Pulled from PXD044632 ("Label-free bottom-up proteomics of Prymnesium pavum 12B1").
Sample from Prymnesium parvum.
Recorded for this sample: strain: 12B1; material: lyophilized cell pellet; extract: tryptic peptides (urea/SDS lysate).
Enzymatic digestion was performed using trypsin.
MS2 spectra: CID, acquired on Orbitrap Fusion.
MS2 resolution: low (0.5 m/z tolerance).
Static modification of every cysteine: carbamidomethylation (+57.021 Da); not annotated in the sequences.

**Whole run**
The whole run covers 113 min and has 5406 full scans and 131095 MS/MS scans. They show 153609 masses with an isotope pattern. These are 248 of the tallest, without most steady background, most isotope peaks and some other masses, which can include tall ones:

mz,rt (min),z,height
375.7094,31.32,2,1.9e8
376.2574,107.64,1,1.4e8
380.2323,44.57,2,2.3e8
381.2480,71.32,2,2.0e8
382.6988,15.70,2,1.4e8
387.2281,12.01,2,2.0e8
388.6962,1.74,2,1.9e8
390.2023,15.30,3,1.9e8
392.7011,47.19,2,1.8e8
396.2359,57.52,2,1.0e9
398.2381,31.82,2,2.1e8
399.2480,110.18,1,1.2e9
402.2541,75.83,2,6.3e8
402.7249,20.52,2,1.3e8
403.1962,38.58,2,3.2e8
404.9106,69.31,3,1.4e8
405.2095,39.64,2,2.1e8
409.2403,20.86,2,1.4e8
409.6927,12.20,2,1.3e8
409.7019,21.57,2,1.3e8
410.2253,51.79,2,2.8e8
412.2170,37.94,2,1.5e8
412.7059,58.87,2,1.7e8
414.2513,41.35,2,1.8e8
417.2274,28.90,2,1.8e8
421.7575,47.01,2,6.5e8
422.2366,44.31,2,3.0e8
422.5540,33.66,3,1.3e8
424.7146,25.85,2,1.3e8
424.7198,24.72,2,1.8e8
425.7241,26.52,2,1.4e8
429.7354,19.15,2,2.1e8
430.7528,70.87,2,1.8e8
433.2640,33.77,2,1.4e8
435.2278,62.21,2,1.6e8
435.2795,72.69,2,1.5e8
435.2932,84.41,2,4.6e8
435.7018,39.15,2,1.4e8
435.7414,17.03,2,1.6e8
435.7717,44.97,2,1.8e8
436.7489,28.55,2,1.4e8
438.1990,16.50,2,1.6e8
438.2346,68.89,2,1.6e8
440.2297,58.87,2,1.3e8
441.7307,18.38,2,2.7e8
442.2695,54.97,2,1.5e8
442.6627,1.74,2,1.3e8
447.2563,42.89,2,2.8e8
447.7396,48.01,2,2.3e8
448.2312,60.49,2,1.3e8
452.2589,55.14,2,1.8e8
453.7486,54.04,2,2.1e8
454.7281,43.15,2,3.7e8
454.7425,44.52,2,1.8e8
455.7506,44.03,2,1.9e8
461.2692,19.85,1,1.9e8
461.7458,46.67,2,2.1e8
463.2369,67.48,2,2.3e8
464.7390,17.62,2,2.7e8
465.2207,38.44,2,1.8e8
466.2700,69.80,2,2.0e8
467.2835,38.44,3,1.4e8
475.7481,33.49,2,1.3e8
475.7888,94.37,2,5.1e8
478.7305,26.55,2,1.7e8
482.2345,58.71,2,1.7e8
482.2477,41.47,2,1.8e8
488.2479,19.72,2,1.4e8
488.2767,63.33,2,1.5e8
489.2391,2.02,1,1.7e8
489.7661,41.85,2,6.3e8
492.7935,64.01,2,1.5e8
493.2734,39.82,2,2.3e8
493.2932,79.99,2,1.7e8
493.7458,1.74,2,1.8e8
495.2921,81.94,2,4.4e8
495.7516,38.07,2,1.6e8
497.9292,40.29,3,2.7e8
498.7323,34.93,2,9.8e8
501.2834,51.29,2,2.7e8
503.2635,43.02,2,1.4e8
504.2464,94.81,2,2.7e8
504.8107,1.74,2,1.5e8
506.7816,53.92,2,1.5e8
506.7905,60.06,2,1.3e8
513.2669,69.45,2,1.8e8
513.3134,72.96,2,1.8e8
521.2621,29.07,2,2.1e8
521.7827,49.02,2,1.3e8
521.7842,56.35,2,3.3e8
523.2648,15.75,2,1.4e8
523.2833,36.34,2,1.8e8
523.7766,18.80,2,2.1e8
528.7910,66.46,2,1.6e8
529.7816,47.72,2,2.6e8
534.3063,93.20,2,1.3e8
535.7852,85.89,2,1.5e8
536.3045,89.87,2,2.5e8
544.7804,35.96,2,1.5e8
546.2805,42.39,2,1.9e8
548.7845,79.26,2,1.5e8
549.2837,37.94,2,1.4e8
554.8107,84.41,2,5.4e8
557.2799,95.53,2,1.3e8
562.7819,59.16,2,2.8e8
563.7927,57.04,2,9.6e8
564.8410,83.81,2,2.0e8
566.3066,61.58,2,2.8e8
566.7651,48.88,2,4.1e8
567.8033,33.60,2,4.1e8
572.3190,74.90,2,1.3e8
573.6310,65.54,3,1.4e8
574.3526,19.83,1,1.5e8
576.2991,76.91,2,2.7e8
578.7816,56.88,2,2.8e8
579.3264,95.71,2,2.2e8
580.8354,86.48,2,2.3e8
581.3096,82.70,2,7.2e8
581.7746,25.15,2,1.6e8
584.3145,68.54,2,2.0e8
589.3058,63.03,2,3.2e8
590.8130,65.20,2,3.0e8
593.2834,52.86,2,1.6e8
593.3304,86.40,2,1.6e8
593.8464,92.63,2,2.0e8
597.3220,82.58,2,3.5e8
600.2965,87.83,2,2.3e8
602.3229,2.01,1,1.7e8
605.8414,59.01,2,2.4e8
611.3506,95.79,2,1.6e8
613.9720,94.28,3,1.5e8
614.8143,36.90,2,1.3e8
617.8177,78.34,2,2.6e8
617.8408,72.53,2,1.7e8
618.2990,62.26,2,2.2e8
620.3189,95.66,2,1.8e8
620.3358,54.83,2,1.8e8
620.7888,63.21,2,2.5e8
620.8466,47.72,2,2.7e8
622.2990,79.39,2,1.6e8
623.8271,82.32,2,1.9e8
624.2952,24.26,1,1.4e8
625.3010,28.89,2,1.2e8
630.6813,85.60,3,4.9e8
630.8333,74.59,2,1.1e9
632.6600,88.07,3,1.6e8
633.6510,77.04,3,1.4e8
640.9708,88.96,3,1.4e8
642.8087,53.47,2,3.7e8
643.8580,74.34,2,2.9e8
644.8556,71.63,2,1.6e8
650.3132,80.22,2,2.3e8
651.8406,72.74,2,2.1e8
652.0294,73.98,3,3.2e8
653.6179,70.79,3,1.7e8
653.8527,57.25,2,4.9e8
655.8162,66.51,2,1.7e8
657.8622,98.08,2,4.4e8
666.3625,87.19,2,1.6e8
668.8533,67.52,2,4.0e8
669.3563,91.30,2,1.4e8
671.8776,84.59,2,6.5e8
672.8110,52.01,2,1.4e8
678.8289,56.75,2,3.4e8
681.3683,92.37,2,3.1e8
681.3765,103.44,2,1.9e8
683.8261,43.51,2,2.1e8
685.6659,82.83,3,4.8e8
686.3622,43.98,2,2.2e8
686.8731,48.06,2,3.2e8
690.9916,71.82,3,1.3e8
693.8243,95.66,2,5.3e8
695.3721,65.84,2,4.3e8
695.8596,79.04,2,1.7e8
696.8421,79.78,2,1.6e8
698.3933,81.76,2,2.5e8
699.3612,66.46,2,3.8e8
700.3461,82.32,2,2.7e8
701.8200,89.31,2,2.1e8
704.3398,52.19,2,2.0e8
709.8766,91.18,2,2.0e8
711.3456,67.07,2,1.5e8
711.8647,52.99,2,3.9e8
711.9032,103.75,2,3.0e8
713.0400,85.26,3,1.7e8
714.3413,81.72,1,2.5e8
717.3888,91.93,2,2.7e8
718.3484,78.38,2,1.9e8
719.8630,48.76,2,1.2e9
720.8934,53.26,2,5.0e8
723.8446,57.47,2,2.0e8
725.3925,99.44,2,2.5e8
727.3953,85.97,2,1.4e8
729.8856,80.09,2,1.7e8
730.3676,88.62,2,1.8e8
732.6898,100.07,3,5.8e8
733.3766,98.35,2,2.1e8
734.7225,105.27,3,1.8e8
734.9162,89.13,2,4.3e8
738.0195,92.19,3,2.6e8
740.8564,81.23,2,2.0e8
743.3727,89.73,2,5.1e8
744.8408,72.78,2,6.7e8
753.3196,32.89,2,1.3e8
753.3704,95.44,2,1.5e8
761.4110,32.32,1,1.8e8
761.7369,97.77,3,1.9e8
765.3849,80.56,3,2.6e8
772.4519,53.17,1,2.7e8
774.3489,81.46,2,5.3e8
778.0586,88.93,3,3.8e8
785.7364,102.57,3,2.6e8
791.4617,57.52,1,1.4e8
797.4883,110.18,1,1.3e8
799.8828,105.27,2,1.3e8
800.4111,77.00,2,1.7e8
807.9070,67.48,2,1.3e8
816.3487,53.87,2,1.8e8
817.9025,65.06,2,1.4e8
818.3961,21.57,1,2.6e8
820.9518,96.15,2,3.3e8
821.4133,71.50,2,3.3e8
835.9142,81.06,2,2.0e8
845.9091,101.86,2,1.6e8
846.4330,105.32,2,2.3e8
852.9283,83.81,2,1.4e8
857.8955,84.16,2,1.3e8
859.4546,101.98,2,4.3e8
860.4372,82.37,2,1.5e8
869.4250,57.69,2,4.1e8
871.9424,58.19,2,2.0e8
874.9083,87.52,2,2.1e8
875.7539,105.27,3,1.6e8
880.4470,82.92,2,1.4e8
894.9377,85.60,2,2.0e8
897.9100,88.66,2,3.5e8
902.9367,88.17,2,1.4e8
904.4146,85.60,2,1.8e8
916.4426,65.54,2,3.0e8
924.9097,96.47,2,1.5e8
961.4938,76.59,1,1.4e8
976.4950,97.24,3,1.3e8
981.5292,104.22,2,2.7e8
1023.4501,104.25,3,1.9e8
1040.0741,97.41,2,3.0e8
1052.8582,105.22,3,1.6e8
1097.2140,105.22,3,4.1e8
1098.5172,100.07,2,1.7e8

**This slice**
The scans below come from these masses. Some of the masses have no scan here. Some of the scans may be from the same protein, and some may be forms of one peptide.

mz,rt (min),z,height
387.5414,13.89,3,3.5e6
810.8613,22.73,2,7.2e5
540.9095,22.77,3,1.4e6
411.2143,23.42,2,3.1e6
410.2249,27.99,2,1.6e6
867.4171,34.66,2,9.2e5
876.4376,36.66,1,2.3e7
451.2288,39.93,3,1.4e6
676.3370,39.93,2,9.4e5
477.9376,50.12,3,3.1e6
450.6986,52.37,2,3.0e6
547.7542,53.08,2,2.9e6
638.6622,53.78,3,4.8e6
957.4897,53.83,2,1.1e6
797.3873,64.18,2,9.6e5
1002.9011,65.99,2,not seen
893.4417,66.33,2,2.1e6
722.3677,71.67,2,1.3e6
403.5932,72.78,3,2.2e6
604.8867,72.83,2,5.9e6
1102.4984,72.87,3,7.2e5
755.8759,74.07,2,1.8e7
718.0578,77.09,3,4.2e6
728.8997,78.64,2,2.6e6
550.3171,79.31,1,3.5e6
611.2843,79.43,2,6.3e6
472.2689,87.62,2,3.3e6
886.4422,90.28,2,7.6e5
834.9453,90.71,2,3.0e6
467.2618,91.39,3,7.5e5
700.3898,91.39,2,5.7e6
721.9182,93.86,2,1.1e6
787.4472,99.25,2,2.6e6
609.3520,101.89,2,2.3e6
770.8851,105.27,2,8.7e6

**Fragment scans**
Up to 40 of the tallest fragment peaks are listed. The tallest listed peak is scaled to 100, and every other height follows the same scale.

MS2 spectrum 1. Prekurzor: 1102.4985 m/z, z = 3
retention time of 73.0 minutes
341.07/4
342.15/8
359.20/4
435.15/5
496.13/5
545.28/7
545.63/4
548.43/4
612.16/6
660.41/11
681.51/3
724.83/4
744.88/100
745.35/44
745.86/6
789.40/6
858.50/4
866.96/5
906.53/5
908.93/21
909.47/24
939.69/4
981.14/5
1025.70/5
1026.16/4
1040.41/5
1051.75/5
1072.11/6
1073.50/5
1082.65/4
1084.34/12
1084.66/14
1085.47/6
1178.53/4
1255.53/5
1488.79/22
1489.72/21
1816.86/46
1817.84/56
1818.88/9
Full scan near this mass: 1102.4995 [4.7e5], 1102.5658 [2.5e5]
Annotation: -
Shortlist: no peptide assigned

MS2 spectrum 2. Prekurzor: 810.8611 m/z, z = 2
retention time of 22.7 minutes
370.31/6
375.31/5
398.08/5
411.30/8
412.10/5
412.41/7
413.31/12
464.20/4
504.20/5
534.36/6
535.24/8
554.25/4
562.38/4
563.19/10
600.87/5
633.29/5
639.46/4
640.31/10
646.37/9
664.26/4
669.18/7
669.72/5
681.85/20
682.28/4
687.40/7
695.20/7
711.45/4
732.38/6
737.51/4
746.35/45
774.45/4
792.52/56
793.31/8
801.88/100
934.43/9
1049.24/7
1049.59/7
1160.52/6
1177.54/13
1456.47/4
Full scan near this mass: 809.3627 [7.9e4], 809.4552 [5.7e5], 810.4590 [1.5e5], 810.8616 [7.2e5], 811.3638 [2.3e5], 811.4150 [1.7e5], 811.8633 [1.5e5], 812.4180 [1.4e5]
Annotation: 375.31 y3 | 504.20 y4 | 633.29 y5 | 732.38 y6 | 934.43 y8 | 1049.59 y9 | 1177.54 y10 | 681.85 y12++ | 746.35 y13++ | 687.40 b6 | 774.45 b7 | 1160.52 y10-NH3 | 554.25 b5-H2O | 669.18 b6-H2O | 1456.47 b13-H2O | 801.88 parent-H2O++
Shortlist:
1) EEGKQDSDVEEVEK 99%

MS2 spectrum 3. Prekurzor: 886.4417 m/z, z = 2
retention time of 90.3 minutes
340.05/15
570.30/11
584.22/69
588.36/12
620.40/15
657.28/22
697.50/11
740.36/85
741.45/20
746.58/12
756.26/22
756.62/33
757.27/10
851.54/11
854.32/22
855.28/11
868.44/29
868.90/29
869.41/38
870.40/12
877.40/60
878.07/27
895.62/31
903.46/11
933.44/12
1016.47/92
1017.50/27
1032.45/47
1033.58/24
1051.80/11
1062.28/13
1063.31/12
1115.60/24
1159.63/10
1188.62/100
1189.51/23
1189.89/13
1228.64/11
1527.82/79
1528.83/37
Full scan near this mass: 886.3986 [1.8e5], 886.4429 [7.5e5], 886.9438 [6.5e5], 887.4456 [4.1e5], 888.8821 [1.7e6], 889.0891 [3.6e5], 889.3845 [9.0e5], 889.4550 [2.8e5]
Annotation: 584.22 y5 | 740.36 y6 | 869.41 y7 | 1016.47 y8 | 1115.60 y9 | 1228.64 y10 | 657.28 b6 | 903.46 b8 | 1032.45 b9 | 1188.62 b10 | 1527.82 b13 | 877.40 parent-H2O++ | 741.45 y6 isotope | 870.40 y7 isotope | 1017.50 y8 isotope | 1033.58 b9 isotope | 1189.51 b10 isotope | 1528.83 b13 isotope
Shortlist:
1) TDEVVLVFERPNQPE 99%

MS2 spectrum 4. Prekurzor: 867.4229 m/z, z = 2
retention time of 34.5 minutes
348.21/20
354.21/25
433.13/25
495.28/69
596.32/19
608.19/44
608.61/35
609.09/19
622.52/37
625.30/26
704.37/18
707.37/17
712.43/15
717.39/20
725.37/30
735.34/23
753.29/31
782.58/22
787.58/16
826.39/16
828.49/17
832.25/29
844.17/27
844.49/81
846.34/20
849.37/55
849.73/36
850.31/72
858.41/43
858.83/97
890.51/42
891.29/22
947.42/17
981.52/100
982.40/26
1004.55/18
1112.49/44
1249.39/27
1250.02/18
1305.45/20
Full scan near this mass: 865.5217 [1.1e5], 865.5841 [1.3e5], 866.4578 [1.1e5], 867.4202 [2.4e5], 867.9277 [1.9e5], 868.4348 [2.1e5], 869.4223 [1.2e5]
Annotation: 433.13 y4 | 787.58 y8 | 844.49 y9 | 981.52 y10 | 1112.49 y11 | 1249.39 y12 | 717.39 y14++ | 832.25 y17++ | 622.52 b7 | 753.29 b8 | 890.51 b9 | 947.42 b10 | 1004.55 b11 | 712.43 y7-H2O | 826.39 y9-H2O | 354.21 b5-H2O | 735.34 b8-H2O | 725.37 a8 | 625.30 y6-H2O or y12++ | 858.41 parent-H2O++ | 982.40 y10 isotope
Shortlist:
1) ATAGALHMHGGSPIGNSR 99%

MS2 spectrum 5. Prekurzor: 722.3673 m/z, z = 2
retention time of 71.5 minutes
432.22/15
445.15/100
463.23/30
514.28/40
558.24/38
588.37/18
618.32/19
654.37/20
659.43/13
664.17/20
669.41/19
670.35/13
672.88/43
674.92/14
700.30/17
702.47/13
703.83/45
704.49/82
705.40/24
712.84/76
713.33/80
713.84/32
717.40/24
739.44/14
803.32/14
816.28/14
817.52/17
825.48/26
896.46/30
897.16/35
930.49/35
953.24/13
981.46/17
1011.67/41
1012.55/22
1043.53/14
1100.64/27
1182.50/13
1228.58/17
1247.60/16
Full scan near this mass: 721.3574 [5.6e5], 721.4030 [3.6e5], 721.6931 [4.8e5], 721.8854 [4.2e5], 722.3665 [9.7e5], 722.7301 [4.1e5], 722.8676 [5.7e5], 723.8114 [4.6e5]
Annotation: 588.37 y5 | 717.40 y6 | 930.49 y8 | 1043.53 y9 | 1100.64 y10 | 1247.60 y11 | 672.88 y12++ | 514.28 b5 | 700.30 y6-NH3 | 713.33 parent-H2O++
Shortlist:
1) VPFGLNVENQNGR 99%

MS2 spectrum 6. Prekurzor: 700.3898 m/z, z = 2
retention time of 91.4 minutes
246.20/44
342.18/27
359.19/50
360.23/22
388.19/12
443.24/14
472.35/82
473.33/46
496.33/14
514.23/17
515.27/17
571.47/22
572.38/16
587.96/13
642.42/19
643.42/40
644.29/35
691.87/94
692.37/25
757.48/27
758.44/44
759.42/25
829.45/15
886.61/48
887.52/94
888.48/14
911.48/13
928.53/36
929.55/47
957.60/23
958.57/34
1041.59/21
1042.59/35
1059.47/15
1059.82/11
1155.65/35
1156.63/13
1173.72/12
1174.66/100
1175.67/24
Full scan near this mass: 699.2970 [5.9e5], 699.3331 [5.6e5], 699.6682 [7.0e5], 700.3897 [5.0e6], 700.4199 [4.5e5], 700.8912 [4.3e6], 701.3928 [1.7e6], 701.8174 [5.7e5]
Annotation: 246.20 y2 | 359.19 y3 | 472.35 y4 | 571.47 y5 | 642.42 y6 | 757.48 y7 | 886.61 y8 | 957.60 y9 | 1173.72 y11 | 342.18 b3 | 443.24 b4 | 514.23 b5 | 643.42 b6 | 758.44 b7 | 829.45 b8 | 928.53 b9 | 1041.59 b10 | 496.33 b5-H2O | 691.87 parent-H2O++ | 759.42 b7 isotope
Shortlist:
1) LLDTAEDAVLLAR 99%

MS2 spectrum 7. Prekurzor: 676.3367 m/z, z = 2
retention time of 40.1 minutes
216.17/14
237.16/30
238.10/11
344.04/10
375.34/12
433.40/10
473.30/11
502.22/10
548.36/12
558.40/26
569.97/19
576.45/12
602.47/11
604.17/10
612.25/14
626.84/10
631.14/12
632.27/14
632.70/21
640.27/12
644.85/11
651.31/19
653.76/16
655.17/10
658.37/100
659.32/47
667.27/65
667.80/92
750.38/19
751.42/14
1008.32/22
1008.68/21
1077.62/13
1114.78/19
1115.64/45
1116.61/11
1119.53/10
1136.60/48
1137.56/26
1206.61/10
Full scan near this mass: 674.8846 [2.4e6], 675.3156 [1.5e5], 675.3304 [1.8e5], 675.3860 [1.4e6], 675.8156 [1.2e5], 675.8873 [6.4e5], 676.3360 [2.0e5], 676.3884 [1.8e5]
Annotation: 375.34 y3 | 651.31 y5 | 750.38 y6 | 1136.60 y9 | 216.17 b2 | 473.30 b4 | 1119.53 y9-NH3 | 667.80 parent-H2O++ | 1137.56 y9 isotope
Shortlist:
1) SKQEEVFEVEK 99%

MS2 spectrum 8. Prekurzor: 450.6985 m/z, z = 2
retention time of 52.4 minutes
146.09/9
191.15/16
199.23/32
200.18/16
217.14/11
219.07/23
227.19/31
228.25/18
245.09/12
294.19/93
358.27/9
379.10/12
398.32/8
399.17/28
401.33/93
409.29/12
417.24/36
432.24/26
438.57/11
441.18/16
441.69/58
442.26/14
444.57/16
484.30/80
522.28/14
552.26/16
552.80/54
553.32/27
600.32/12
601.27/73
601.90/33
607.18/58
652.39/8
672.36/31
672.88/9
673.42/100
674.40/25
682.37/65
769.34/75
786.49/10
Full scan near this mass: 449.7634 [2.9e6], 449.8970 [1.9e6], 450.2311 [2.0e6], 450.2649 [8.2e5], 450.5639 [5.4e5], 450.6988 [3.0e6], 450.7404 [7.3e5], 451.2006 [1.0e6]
Annotation: 294.19 y2 | 409.29 y3 | 522.28 y4 | 682.37 y5 | 769.34 y6 | 219.07 b2 | 379.10 b3 | 607.18 b5 | 191.15 a2 | 441.69 parent-H2O++
Shortlist:
1) MSCIDFK 99%

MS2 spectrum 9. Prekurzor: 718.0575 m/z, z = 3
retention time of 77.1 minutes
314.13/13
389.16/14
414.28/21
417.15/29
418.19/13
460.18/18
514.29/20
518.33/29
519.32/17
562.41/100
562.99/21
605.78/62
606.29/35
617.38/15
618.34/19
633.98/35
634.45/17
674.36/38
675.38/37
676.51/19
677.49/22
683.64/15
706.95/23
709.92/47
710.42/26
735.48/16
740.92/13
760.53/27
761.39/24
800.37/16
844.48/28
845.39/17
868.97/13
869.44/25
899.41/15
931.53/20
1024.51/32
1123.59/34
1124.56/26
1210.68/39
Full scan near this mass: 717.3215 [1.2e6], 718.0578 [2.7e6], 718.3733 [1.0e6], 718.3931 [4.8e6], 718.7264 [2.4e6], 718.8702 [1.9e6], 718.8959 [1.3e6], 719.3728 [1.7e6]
Annotation: -
Shortlist: not identified

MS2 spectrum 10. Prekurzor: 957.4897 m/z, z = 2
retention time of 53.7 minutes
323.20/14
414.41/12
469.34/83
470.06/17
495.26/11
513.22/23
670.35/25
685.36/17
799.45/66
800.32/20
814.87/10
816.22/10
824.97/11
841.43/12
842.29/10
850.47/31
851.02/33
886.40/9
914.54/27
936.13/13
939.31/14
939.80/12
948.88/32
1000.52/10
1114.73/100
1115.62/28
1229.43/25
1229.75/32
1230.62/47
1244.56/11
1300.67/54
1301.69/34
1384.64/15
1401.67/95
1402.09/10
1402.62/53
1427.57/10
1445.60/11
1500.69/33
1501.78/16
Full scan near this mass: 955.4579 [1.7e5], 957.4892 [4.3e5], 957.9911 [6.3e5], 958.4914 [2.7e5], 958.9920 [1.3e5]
Annotation: 469.34 y4 | 670.35 y6 | 799.45 y7 | 914.54 y8 | 1114.73 y10 | 1229.75 y11 | 1300.67 y12 | 1401.67 y13 | 1500.69 y14 | 814.87 y15++ | 850.47 y16++ | 414.41 b4 | 513.22 b5 | 685.36 b7 | 1000.52 b10 | 1244.56 b12 | 1445.60 b14 | 1384.64 y13-NH3 | 841.43 y16-H2O++ | 495.26 b5-H2O | 1427.57 b14-H2O | 948.88 parent-H2O++ | 1301.69 y12 isotope | 1501.78 y14 isotope
Shortlist:
1) TIAQVTADSIDESNPPKK 99%

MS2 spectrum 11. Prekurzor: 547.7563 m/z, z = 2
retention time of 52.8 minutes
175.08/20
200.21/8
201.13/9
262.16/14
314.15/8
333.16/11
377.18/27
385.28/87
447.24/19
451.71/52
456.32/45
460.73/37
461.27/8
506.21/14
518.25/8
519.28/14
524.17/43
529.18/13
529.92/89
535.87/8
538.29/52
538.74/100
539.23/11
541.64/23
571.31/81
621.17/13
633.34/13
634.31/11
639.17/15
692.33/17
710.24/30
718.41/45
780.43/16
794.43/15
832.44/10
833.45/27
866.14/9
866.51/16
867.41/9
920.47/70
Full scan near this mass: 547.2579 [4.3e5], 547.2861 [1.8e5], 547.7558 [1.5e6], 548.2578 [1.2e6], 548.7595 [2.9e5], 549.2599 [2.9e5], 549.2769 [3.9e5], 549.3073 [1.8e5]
Annotation: 385.28 y3 | 456.32 y4 | 571.31 y5 | 718.41 y6 | 833.45 y7 | 920.47 y8 | 460.73 y8++ | 262.16 b3 | 377.18 b4 | 524.17 b5 | 639.17 b6 | 710.24 b7 | 506.21 b5-H2O | 621.17 b6-H2O | 692.33 b7-H2O | 175.08 b2 or y1 | 538.74 parent-H2O++
Shortlist:
1) SSSDFDAPLR 99%

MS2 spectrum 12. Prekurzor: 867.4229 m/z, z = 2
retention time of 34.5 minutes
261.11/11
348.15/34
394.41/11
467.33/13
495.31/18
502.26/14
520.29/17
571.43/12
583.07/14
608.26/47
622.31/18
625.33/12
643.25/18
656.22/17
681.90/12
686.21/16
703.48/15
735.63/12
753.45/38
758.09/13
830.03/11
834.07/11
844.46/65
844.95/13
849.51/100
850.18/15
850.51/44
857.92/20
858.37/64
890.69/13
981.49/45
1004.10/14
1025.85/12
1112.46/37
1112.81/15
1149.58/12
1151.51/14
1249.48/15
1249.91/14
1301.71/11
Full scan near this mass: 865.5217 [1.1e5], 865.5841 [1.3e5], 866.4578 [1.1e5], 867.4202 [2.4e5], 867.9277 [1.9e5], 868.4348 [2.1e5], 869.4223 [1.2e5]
Same precursor as scan 4 and at about the same time. Recurring here: that scan's b7, b8, y9, y10, y11 and y12.
Annotation: 643.25 y6 | 844.46 y9 | 981.49 y10 | 1112.46 y11 | 1249.48 y12 | 681.90 y13++ | 622.31 b7 | 753.45 b8 | 1301.71 b14 | 467.33 b6-H2O | 625.33 y6-H2O or y12++ | 858.37 parent-H2O++
Shortlist:
1) ATAGALHMHGGSPIGNSR 90%

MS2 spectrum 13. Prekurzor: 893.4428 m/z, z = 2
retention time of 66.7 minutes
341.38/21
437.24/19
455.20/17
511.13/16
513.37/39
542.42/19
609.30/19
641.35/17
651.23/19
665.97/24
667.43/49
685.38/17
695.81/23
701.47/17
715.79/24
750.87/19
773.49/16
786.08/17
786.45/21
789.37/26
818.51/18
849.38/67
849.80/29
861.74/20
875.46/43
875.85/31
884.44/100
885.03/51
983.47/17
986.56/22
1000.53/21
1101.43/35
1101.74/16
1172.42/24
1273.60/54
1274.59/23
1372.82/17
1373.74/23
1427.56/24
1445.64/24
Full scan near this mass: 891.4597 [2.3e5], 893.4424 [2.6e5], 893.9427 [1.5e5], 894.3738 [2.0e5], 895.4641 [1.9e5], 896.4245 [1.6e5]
Against scan 10, this peptide measures about 128.09 Da lighter. Recurring here: scan 10's b5, b7, b10 and b14. Shifted by that mass: scan 10's y4 to 341.38 (y3 here), y6 to 542.42 (y5 here), y8 to 786.45 (y7 here), y10 to 986.56 (y9 here), y11 to 1101.43 (y10 here).
Annotation: 341.38 y3 | 455.20 y4 | 542.42 y5 | 786.45 y7 | 986.56 y9 | 1101.43 y10 | 1172.42 y11 | 1273.60 y12 | 1372.82 y13 | 750.87 y14++ | 513.37 b5 | 685.38 b7 | 1000.53 b10 | 1445.64 b14 | 437.24 y4-H2O | 667.43 b7-H2O | 983.47 b10-NH3 | 1427.56 b14-H2O | 884.44 parent-H2O++ | 1274.59 y12 isotope
Shortlist:
1) TIAQVTADSIDESNPPK 99%

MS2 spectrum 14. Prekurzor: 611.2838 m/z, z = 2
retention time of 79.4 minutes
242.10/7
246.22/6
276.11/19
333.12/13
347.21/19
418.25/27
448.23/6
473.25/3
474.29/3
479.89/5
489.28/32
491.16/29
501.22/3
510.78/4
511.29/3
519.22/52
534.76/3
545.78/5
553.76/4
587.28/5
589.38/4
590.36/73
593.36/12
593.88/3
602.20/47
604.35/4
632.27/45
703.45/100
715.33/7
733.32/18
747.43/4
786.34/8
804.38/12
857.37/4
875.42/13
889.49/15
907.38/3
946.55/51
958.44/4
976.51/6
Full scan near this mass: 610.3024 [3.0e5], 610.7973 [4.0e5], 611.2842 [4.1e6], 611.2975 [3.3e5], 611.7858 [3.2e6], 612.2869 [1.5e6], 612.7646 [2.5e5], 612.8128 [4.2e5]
Annotation: 246.22 y2 | 347.21 y3 | 418.25 y4 | 489.28 y5 | 590.36 y6 | 703.45 y7 | 889.49 y8 | 946.55 y9 | 553.76 y10++ | 276.11 b2 | 333.12 b3 | 519.22 b4 | 632.27 b5 | 733.32 b6 | 804.38 b7 | 875.42 b8 | 976.51 b9 | 501.22 b4-H2O | 715.33 b6-H2O | 786.34 b7-H2O | 857.37 b8-H2O | 958.44 b9-H2O | 491.16 a4 | 604.35 a5 | 602.20 parent-H2O++
Shortlist:
1) DCGWLTAATAR 99%

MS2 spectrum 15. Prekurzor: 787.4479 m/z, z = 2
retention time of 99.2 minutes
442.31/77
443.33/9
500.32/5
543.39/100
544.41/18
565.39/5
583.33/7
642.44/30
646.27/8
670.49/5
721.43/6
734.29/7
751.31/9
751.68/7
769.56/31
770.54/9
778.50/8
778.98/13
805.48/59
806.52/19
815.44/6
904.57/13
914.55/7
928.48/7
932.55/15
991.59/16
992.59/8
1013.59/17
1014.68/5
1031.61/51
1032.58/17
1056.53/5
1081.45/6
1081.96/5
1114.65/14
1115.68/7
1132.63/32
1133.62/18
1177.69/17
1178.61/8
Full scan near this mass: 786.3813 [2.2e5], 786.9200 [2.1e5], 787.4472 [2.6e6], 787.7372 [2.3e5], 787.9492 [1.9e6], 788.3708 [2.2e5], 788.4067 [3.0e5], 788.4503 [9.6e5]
Annotation: 442.31 y4 | 543.39 y5 | 642.44 y6 | 805.48 y7 | 904.57 y8 | 991.59 y9 | 1177.69 y11 | 583.33 b6 | 670.49 b7 | 769.56 b8 | 932.55 b9 | 1031.61 b10 | 1132.63 b11 | 565.39 b6-H2O | 914.55 b9-H2O | 1013.59 b10-H2O | 1114.65 b11-H2O | 778.50 parent-H2O++ | 443.33 y4 isotope | 544.41 y5 isotope | 770.54 b8 isotope | 806.52 y7 isotope | 992.59 y9 isotope | 1014.68 b10-H2O isotope | 1032.58 b10 isotope | 1115.68 b11-H2O isotope | 1133.62 b11 isotope | 1178.61 y11 isotope
Shortlist:
1) GLLLGESVYVTPGIR 99%

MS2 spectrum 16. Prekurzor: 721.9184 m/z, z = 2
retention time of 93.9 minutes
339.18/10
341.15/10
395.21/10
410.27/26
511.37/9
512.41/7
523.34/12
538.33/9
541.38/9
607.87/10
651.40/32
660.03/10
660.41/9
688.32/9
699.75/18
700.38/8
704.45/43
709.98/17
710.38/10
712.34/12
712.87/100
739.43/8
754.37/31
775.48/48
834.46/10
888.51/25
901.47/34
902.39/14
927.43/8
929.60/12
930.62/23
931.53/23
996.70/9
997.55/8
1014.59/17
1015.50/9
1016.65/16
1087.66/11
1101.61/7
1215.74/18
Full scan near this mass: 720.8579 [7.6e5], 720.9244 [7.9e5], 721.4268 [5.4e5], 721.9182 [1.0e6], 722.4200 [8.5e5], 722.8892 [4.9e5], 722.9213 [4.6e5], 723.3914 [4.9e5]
Annotation: 395.21 y3 | 704.45 y6 | 775.48 y7 | 888.51 y8 | 1016.65 y9 | 1087.66 y10 | 1215.74 y12 | 739.43 b8 | 339.18 b4-NH3 | 410.27 b5-NH3 | 538.33 b6-NH3 | 651.40 b7-NH3 | 712.87 parent-H2O++
Shortlist:
1) QVGAAQLAPLVTFK 99%

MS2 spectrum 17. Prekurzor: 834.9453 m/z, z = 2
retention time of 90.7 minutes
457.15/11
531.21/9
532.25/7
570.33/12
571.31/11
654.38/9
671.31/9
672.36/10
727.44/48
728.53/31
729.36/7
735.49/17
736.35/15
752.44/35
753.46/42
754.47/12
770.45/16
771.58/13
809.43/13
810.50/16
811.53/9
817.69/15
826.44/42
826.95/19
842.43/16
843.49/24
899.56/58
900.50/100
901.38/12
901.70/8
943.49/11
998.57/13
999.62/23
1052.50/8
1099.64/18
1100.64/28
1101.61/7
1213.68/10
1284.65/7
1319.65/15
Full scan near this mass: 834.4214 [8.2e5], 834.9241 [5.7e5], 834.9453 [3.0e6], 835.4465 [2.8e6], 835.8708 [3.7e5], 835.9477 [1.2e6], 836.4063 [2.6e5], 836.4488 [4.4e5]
Annotation: 531.21 y4 | 727.44 y6 | 842.43 y7 | 899.56 y8 | 998.57 y9 | 1099.64 y10 | 457.15 b5 | 570.33 b6 | 671.31 b7 | 770.45 b8 | 654.38 b7-NH3 | 752.44 b8-H2O | 753.46 b8-NH3 | 809.43 b9-H2O | 810.50 b9-NH3 | 826.44 parent-H2O++ | 754.47 b8-NH3 isotope | 811.53 b9-NH3 isotope
Shortlist:
1) SNLAALTVGDPVNLER 90%

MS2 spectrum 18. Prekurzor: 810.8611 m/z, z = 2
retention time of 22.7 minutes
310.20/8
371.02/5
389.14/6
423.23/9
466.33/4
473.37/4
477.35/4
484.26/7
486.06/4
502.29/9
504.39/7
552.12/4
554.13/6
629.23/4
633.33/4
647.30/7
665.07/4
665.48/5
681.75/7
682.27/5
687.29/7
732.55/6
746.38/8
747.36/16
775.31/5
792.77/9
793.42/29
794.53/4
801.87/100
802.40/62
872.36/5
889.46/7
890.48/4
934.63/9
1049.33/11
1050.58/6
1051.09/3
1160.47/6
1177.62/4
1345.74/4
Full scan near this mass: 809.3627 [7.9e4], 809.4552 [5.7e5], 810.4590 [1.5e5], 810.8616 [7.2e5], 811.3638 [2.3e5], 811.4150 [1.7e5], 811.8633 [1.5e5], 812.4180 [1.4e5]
Same precursor as scan 2 and at about the same time. The peaks in common include scan 2's b6, y4, y5, y6, y8, y9 and y10.
Annotation: 504.39 y4 | 633.33 y5 | 732.55 y6 | 934.63 y8 | 1049.33 y9 | 1177.62 y10 | 687.29 b6 | 889.46 b8 | 1160.47 y10-NH3 | 872.36 b8-NH3 | 801.87 parent-H2O++ | 890.48 b8 isotope
Shortlist:
1) EEGKQDSDVEEVEK 99%

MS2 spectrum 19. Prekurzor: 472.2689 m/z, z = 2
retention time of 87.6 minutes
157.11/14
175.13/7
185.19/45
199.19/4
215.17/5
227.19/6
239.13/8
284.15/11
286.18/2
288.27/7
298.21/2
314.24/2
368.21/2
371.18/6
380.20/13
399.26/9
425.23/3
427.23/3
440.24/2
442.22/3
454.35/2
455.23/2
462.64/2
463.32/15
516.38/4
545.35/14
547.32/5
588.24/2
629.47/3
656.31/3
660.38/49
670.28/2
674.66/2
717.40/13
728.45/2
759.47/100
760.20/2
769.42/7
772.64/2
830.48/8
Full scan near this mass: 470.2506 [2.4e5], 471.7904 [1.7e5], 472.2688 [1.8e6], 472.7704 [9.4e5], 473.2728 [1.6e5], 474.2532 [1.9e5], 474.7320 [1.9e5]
Annotation: 175.13 y1 | 288.27 y2 | 545.35 y4 | 660.38 y5 | 759.47 y6 | 380.20 y6++ | 830.48 y7 | 185.19 b2 | 284.15 b3 | 399.26 b4 | 656.31 b6 | 769.42 b7 | 442.22 a5 | 157.11 y1-H2O or a2 | 463.32 parent-H2O++
Shortlist:
1) LAVDAWLR 99%

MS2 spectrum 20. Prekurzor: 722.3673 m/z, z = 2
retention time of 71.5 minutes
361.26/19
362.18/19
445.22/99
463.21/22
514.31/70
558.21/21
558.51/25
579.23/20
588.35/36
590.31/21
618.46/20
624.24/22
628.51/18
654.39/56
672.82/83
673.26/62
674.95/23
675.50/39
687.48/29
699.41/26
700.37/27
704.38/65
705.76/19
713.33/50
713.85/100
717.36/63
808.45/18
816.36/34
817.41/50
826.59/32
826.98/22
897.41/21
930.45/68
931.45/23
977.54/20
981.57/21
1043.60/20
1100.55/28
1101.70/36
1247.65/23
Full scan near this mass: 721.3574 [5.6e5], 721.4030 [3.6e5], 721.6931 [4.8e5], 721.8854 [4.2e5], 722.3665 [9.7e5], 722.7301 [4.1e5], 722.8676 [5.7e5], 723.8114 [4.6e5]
The same precursor as scan 5 and at about the same time. The peaks in common include that scan's b5, y5, y6, y8, y9, y10, y11 and y12++.
Annotation: 588.35 y5 | 717.36 y6 | 816.36 y7 | 930.45 y8 | 1043.60 y9 | 1100.55 y10 | 1247.65 y11 | 624.24 y11++ | 672.82 y12++ | 514.31 b5 | 700.37 y6-NH3 | 699.41 a7 or y6-H2O | 713.85 parent-H2O++ | 931.45 y8 isotope
Shortlist:
1) VPFGLNVENQNGR 99%

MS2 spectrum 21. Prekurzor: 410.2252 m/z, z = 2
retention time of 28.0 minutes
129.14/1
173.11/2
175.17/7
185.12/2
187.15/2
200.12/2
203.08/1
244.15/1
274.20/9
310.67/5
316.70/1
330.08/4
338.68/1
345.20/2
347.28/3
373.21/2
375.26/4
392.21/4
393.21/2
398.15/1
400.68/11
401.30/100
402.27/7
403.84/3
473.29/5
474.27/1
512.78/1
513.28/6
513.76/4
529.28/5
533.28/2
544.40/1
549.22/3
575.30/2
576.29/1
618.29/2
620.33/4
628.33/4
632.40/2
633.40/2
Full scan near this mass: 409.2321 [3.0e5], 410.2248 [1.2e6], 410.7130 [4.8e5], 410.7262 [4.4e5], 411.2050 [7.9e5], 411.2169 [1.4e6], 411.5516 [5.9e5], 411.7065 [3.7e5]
Annotation: 175.17 y1 | 274.20 y2 | 402.27 y3 | 473.29 y4 | 620.33 y5 | 310.67 y5++ | 200.12 b2 | 347.28 b3 | 330.08 b3-NH3 | 529.28 b5-NH3 | 628.33 b6-NH3 | 401.30 parent-H2O++ | 474.27 y4 isotope
Shortlist:
1) QAFAQVR 85%

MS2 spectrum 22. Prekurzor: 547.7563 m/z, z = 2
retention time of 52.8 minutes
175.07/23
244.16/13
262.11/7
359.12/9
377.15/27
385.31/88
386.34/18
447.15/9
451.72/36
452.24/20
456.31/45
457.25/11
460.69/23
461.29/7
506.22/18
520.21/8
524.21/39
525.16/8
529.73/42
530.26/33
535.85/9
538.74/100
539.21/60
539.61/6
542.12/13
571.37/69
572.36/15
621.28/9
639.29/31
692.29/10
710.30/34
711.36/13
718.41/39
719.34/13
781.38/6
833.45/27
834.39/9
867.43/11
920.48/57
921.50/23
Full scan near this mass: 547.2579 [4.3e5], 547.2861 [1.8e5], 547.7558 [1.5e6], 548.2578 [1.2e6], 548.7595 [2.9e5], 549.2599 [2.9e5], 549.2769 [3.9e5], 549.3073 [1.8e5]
The same precursor as scan 11 and at about the same time. Recurring here: that scan's b7, y3, y4, y5, y6, y7, y8 and y8++.
Annotation: 385.31 y3 | 456.31 y4 | 571.37 y5 | 718.41 y6 | 833.45 y7 | 920.48 y8 | 460.69 y8++ | 262.11 b3 | 377.15 b4 | 524.21 b5 | 639.29 b6 | 710.30 b7 | 244.16 b3-H2O | 359.12 b4-H2O | 506.22 b5-H2O | 621.28 b6-H2O | 692.29 b7-H2O | 175.07 b2 or y1 | 538.74 parent-H2O++ | 386.34 y3 isotope | 457.25 y4 isotope | 525.16 b5 isotope | 572.36 y5 isotope | 711.36 b7 isotope | 719.34 y6 isotope | 834.39 y7 isotope | 921.50 y8 isotope
Shortlist:
1) SSSDFDAPLR 99%

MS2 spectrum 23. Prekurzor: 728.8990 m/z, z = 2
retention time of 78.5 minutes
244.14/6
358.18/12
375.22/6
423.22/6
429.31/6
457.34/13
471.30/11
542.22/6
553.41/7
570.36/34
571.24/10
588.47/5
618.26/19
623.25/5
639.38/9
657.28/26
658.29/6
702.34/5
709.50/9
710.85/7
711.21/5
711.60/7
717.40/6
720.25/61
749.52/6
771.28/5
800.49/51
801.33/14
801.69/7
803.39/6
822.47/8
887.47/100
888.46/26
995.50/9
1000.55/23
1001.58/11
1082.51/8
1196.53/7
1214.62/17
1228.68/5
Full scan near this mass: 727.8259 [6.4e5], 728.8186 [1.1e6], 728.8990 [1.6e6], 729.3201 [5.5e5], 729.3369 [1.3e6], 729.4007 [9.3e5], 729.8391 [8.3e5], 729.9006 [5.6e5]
Annotation: 375.22 y3 | 800.49 y7 | 887.47 y8 | 1000.55 y9 | 1228.68 y11 | 358.18 b3 | 457.34 b4 | 570.36 b5 | 657.28 b6 | 1082.51 b10 | 471.30 y4-NH3 | 639.38 b6-H2O | 429.31 a4 | 542.22 a5 | 720.25 parent-H2O++ | 571.24 b5 isotope | 658.29 b6 isotope | 801.33 y7 isotope | 888.46 y8 isotope | 1001.58 y9 isotope
Shortlist:
1) VEEVLSPSQLTVR 99%

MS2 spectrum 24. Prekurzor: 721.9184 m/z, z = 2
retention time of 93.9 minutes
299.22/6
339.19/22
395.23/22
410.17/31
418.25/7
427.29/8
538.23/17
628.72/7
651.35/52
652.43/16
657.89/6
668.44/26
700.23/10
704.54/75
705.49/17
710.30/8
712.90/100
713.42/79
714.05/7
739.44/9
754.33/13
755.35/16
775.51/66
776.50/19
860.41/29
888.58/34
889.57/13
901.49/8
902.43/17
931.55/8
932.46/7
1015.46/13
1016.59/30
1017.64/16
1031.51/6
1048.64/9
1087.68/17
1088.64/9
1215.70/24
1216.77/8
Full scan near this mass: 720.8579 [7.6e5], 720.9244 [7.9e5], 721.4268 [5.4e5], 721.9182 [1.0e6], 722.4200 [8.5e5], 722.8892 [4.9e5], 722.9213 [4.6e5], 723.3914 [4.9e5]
The same precursor as scan 16 and at about the same time. The peaks in common include scan 16's b8, y3, y6, y7, y8, y9, y10 and y12.
Annotation: 395.23 y3 | 704.54 y6 | 775.51 y7 | 888.58 y8 | 1016.59 y9 | 1087.68 y10 | 1215.70 y12 | 657.89 y13++ | 427.29 b5 | 668.44 b7 | 739.44 b8 | 1048.64 b11 | 339.19 b4-NH3 | 410.17 b5-NH3 | 538.23 b6-NH3 | 651.35 b7-NH3 | 931.55 b10-H2O | 1031.51 b11-NH3 | 712.90 parent-H2O++ | 652.43 b7-NH3 isotope | 705.49 y6 isotope | 776.50 y7 isotope | 889.57 y8 isotope | 1017.64 y9 isotope | 1088.64 y10 isotope | 1216.77 y12 isotope
Shortlist:
1) QVGAAQLAPLVTFK 99%

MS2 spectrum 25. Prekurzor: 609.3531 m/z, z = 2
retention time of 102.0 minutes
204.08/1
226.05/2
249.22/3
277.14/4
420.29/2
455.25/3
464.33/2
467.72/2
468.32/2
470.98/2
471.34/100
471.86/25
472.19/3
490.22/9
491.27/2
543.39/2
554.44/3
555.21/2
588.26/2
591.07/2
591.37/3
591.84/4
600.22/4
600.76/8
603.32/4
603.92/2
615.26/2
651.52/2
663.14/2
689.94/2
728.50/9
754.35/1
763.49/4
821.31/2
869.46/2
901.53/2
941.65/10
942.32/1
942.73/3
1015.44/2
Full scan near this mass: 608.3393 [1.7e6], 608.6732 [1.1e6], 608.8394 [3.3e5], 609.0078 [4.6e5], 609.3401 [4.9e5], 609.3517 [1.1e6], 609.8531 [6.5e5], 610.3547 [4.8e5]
Annotation: 490.22 y4 | 603.32 y5 | 941.65 y8 | 471.34 y8++ | 277.14 b2 | 728.50 b6 | 249.22 a2 | 491.27 y4 isotope
Shortlist:
1) LYPQLLPFAR 90%

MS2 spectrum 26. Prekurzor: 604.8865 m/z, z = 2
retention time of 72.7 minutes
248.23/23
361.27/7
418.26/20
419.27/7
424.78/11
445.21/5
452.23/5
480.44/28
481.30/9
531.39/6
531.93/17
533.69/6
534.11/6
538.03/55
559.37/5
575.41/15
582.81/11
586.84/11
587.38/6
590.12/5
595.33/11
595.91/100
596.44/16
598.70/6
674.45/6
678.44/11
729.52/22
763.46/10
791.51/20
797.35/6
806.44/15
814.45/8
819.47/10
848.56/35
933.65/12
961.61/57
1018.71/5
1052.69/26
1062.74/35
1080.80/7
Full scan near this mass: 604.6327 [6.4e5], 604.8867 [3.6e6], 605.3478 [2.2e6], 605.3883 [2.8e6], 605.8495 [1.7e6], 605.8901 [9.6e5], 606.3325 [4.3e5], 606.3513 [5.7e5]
Annotation: 248.23 y2 | 361.27 y3 | 418.26 y4 | 531.39 y5 | 729.52 y7 | 1052.69 y10 | 480.44 b4 | 678.44 b6 | 791.51 b7 | 848.56 b8 | 424.78 b8++ | 961.61 b9 | 1062.74 b10 | 531.93 b10++ | 559.37 b5-H2O | 452.23 a4 | 933.65 a9 | 595.91 parent-H2O++ | 419.27 y4 isotope | 481.30 b4 isotope
Shortlist:
1) RPLLPTIGLTK 99%

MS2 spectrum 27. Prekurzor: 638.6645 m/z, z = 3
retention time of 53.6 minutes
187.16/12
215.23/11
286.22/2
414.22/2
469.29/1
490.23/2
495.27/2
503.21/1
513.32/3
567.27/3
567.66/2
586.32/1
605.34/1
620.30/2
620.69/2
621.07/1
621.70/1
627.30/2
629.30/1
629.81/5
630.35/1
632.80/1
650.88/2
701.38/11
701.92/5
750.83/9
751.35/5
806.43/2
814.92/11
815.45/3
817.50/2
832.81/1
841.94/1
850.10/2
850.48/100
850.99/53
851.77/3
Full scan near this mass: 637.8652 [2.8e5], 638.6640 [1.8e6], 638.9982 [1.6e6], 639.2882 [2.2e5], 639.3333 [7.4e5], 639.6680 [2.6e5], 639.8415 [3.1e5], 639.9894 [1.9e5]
Same neutral mass as scan 10, at another charge and at about the same time. The peaks in common include that scan's b5, y15++ and y16++.
Annotation: 650.88 y12++ | 701.38 y13++ | 750.83 y14++ | 814.92 y15++ | 850.48 y16++ | 567.66 y16+++ | 215.23 b2 | 286.22 b3 | 513.32 b5 | 187.16 a2
Shortlist:
1) TIAQVTADSIDESNPPKK 90%

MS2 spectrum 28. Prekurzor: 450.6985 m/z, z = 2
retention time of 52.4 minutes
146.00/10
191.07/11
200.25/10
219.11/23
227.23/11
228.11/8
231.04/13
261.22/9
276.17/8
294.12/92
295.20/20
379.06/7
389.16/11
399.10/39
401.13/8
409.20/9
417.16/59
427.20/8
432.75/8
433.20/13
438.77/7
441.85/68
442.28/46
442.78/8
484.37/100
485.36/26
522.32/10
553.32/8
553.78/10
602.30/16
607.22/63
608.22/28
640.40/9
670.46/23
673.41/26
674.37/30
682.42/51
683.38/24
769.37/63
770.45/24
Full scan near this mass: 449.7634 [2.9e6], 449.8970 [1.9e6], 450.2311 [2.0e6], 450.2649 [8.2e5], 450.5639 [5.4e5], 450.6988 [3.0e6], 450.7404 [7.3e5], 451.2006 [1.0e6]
The same precursor as scan 8 and at about the same time. Shared peaks include scan 8's b2, b3, b5, y2, y3, y4, y5 and y6.
Annotation: 294.12 y2 | 409.20 y3 | 522.32 y4 | 682.42 y5 | 769.37 y6 | 219.11 b2 | 379.06 b3 | 607.22 b5 | 276.17 y2-H2O | 191.07 a2 | 441.85 parent-H2O++ | 608.22 b5 isotope | 683.38 y5 isotope | 770.45 y6 isotope
Shortlist:
1) MSCIDFK 99%

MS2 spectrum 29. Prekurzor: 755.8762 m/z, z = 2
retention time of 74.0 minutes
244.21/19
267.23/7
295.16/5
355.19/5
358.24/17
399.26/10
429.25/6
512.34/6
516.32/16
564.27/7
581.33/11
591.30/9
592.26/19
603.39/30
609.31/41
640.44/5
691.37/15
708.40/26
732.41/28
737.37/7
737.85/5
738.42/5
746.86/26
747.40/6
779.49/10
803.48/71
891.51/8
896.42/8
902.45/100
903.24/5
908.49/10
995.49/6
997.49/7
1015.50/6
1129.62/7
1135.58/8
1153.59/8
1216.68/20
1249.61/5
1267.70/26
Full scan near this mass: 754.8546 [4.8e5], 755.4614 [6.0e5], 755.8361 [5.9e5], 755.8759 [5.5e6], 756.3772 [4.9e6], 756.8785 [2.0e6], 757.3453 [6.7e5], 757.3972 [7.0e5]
Annotation: 244.21 y2 | 358.24 y3 | 429.25 y4 | 516.32 y5 | 603.39 y6 | 732.41 y7 | 803.48 y8 | 902.45 y9 | 1015.50 y10 | 1129.62 y11 | 1216.68 y12 | 295.16 b2 | 609.31 b5 | 708.40 b6 | 779.49 b7 | 908.49 b8 | 995.49 b9 | 1153.59 b11 | 1267.70 b12 | 997.49 y10-H2O | 591.30 b5-H2O | 592.26 b5-NH3 | 691.37 b6-NH3 | 891.51 b8-NH3 | 1135.58 b11-H2O | 1249.61 b12-H2O | 267.23 a2 | 581.33 a5 | 746.86 parent-H2O++
Shortlist:
1) FFSNIVAESSANPK 99%

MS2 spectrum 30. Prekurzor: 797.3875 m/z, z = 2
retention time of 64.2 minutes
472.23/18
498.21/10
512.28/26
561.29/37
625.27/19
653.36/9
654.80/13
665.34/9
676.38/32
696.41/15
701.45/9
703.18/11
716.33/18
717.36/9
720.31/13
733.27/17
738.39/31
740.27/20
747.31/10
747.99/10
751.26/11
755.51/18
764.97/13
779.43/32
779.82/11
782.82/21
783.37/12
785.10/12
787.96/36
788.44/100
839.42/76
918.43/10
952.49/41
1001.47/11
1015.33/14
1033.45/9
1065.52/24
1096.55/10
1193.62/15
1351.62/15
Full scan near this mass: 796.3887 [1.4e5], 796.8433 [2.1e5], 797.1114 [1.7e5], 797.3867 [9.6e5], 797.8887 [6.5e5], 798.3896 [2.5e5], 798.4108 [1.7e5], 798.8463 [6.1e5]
Annotation: 561.29 y5 | 676.38 y6 | 839.42 y7 | 952.49 y8 | 1065.52 y9 | 1193.62 y11 | 1351.62 y13 | 755.51 b8 | 918.43 b9 | 1033.45 b10 | 512.28 b6-NH3 | 625.27 b7-NH3 | 738.39 b8-NH3 | 788.44 parent-H2O++
Shortlist:
1) QNASGALIYDPESTK 99%

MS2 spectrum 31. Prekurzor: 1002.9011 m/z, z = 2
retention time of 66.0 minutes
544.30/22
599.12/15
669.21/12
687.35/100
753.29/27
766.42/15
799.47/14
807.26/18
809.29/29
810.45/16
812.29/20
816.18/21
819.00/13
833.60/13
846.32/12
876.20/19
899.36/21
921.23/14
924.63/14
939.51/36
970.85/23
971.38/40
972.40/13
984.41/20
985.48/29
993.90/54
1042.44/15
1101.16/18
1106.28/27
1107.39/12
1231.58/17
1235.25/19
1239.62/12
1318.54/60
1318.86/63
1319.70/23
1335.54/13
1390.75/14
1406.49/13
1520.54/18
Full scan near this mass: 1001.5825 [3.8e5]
Annotation: -
Shortlist: unidentified

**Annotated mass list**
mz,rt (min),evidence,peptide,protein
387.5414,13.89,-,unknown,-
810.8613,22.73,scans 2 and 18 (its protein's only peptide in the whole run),EEGKQDSDVEEVEK,Chromo domain-containing protein (A0AB34JUW1) (rests on one peptide)
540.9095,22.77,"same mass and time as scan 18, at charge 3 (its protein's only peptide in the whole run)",EEGKQDSDVEEVEK,Chromo domain-containing protein (A0AB34JUW1) (rests on one peptide)
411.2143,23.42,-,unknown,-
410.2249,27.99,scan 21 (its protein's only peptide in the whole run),QAFAQVR,Uncharacterized protein (A0AB34IQX5) (rests on one peptide)
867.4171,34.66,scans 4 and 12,ATAGALHMHGGSPIGNSR,Phosphofructokinase domain-containing protein (A0AB34IYD4)
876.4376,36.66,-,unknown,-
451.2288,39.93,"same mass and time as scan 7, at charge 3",SKQEEVFEVEK,SKP1-like protein (A0AB34JLA3)
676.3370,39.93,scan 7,SKQEEVFEVEK,SKP1-like protein (A0AB34JLA3)
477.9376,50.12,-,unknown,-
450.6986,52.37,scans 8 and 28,MSCIDFK,Phosphofructokinase domain-containing protein (A0AB34IYD4)
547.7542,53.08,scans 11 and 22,SSSDFDAPLR,NADH dehydrogenase (A0AB34ICW0)
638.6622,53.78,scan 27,TIAQVTADSIDESNPPKK,Phosphofructokinase domain-containing protein (A0AB34IYD4)
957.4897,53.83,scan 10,TIAQVTADSIDESNPPKK,Phosphofructokinase domain-containing protein (A0AB34IYD4)
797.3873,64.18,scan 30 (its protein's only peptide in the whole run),QNASGALIYDPESTK,Uncharacterized protein (A0AB34J4W7) (rests on one peptide)
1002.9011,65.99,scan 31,unknown,-
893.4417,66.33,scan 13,TIAQVTADSIDESNPPK,Phosphofructokinase domain-containing protein (A0AB34IYD4)
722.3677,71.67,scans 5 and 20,VPFGLNVENQNGR,Photosystem II reaction center Psb28 protein (A0AB34K9T3)
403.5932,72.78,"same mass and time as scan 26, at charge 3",RPLLPTIGLTK,Phosphofructokinase domain-containing protein (A0AB34IYD4)
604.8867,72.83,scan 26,RPLLPTIGLTK,Phosphofructokinase domain-containing protein (A0AB34IYD4)
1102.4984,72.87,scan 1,unknown,-
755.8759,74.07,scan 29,FFSNIVAESSANPK,Phosphofructokinase domain-containing protein (A0AB34IYD4)
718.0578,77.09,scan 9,unknown,-
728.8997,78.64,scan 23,VEEVLSPSQLTVR,NADH dehydrogenase (A0AB34ICW0)
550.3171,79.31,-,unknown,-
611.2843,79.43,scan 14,DCGWLTAATAR,Phosphofructokinase domain-containing protein (A0AB34IYD4)
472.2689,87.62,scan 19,LAVDAWLR,NADH dehydrogenase (A0AB34ICW0)
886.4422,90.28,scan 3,TDEVVLVFERPNQPE,Photosystem II reaction center Psb28 protein (A0AB34K9T3)
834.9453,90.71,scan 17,SNLAALTVGDPVNLER,Riboflavin synthase (A0AB34JMC6)
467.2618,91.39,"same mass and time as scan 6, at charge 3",LLDTAEDAVLLAR,NADH dehydrogenase (A0AB34ICW0)
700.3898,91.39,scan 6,LLDTAEDAVLLAR,NADH dehydrogenase (A0AB34ICW0)
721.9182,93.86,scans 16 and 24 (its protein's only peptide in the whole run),QVGAAQLAPLVTFK,Coenzyme Q-binding protein COQ10 START domain-containing protein (A0AB34K6N4) (rests on one peptide)
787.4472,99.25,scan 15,GLLLGESVYVTPGIR,Phosphofructokinase domain-containing protein (A0AB34IYD4)
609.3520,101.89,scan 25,LYPQLLPFAR,NADH dehydrogenase (A0AB34ICW0)
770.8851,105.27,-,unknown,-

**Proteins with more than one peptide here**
- Scans 3, 5 and 20: 2 peptides of Photosystem II reaction center Psb28 protein (AB1Y20_000943, A0AB34K9T3). These scans cover residues 81-93 and 167-181 of its 181 residues.
- Scans 4, 8, 10, 12, 13, 14, 15, 26, 27, 28 and 29: 8 peptides of Phosphofructokinase domain-containing protein (AB1Y20_004730, A0AB34IYD4). These scans cover residues 6-23, 65-97, 192-205, 216-226, 235-245 and 386-392 of its 426 residues.
- Scans 6, 11, 19, 22, 23 and 25: 5 peptides of NADH dehydrogenase (AB1Y20_017189, A0AB34ICW0). These scans cover residues 25-34, 43-55, 266-275, 314-326 and 369-376 of its 524 residues.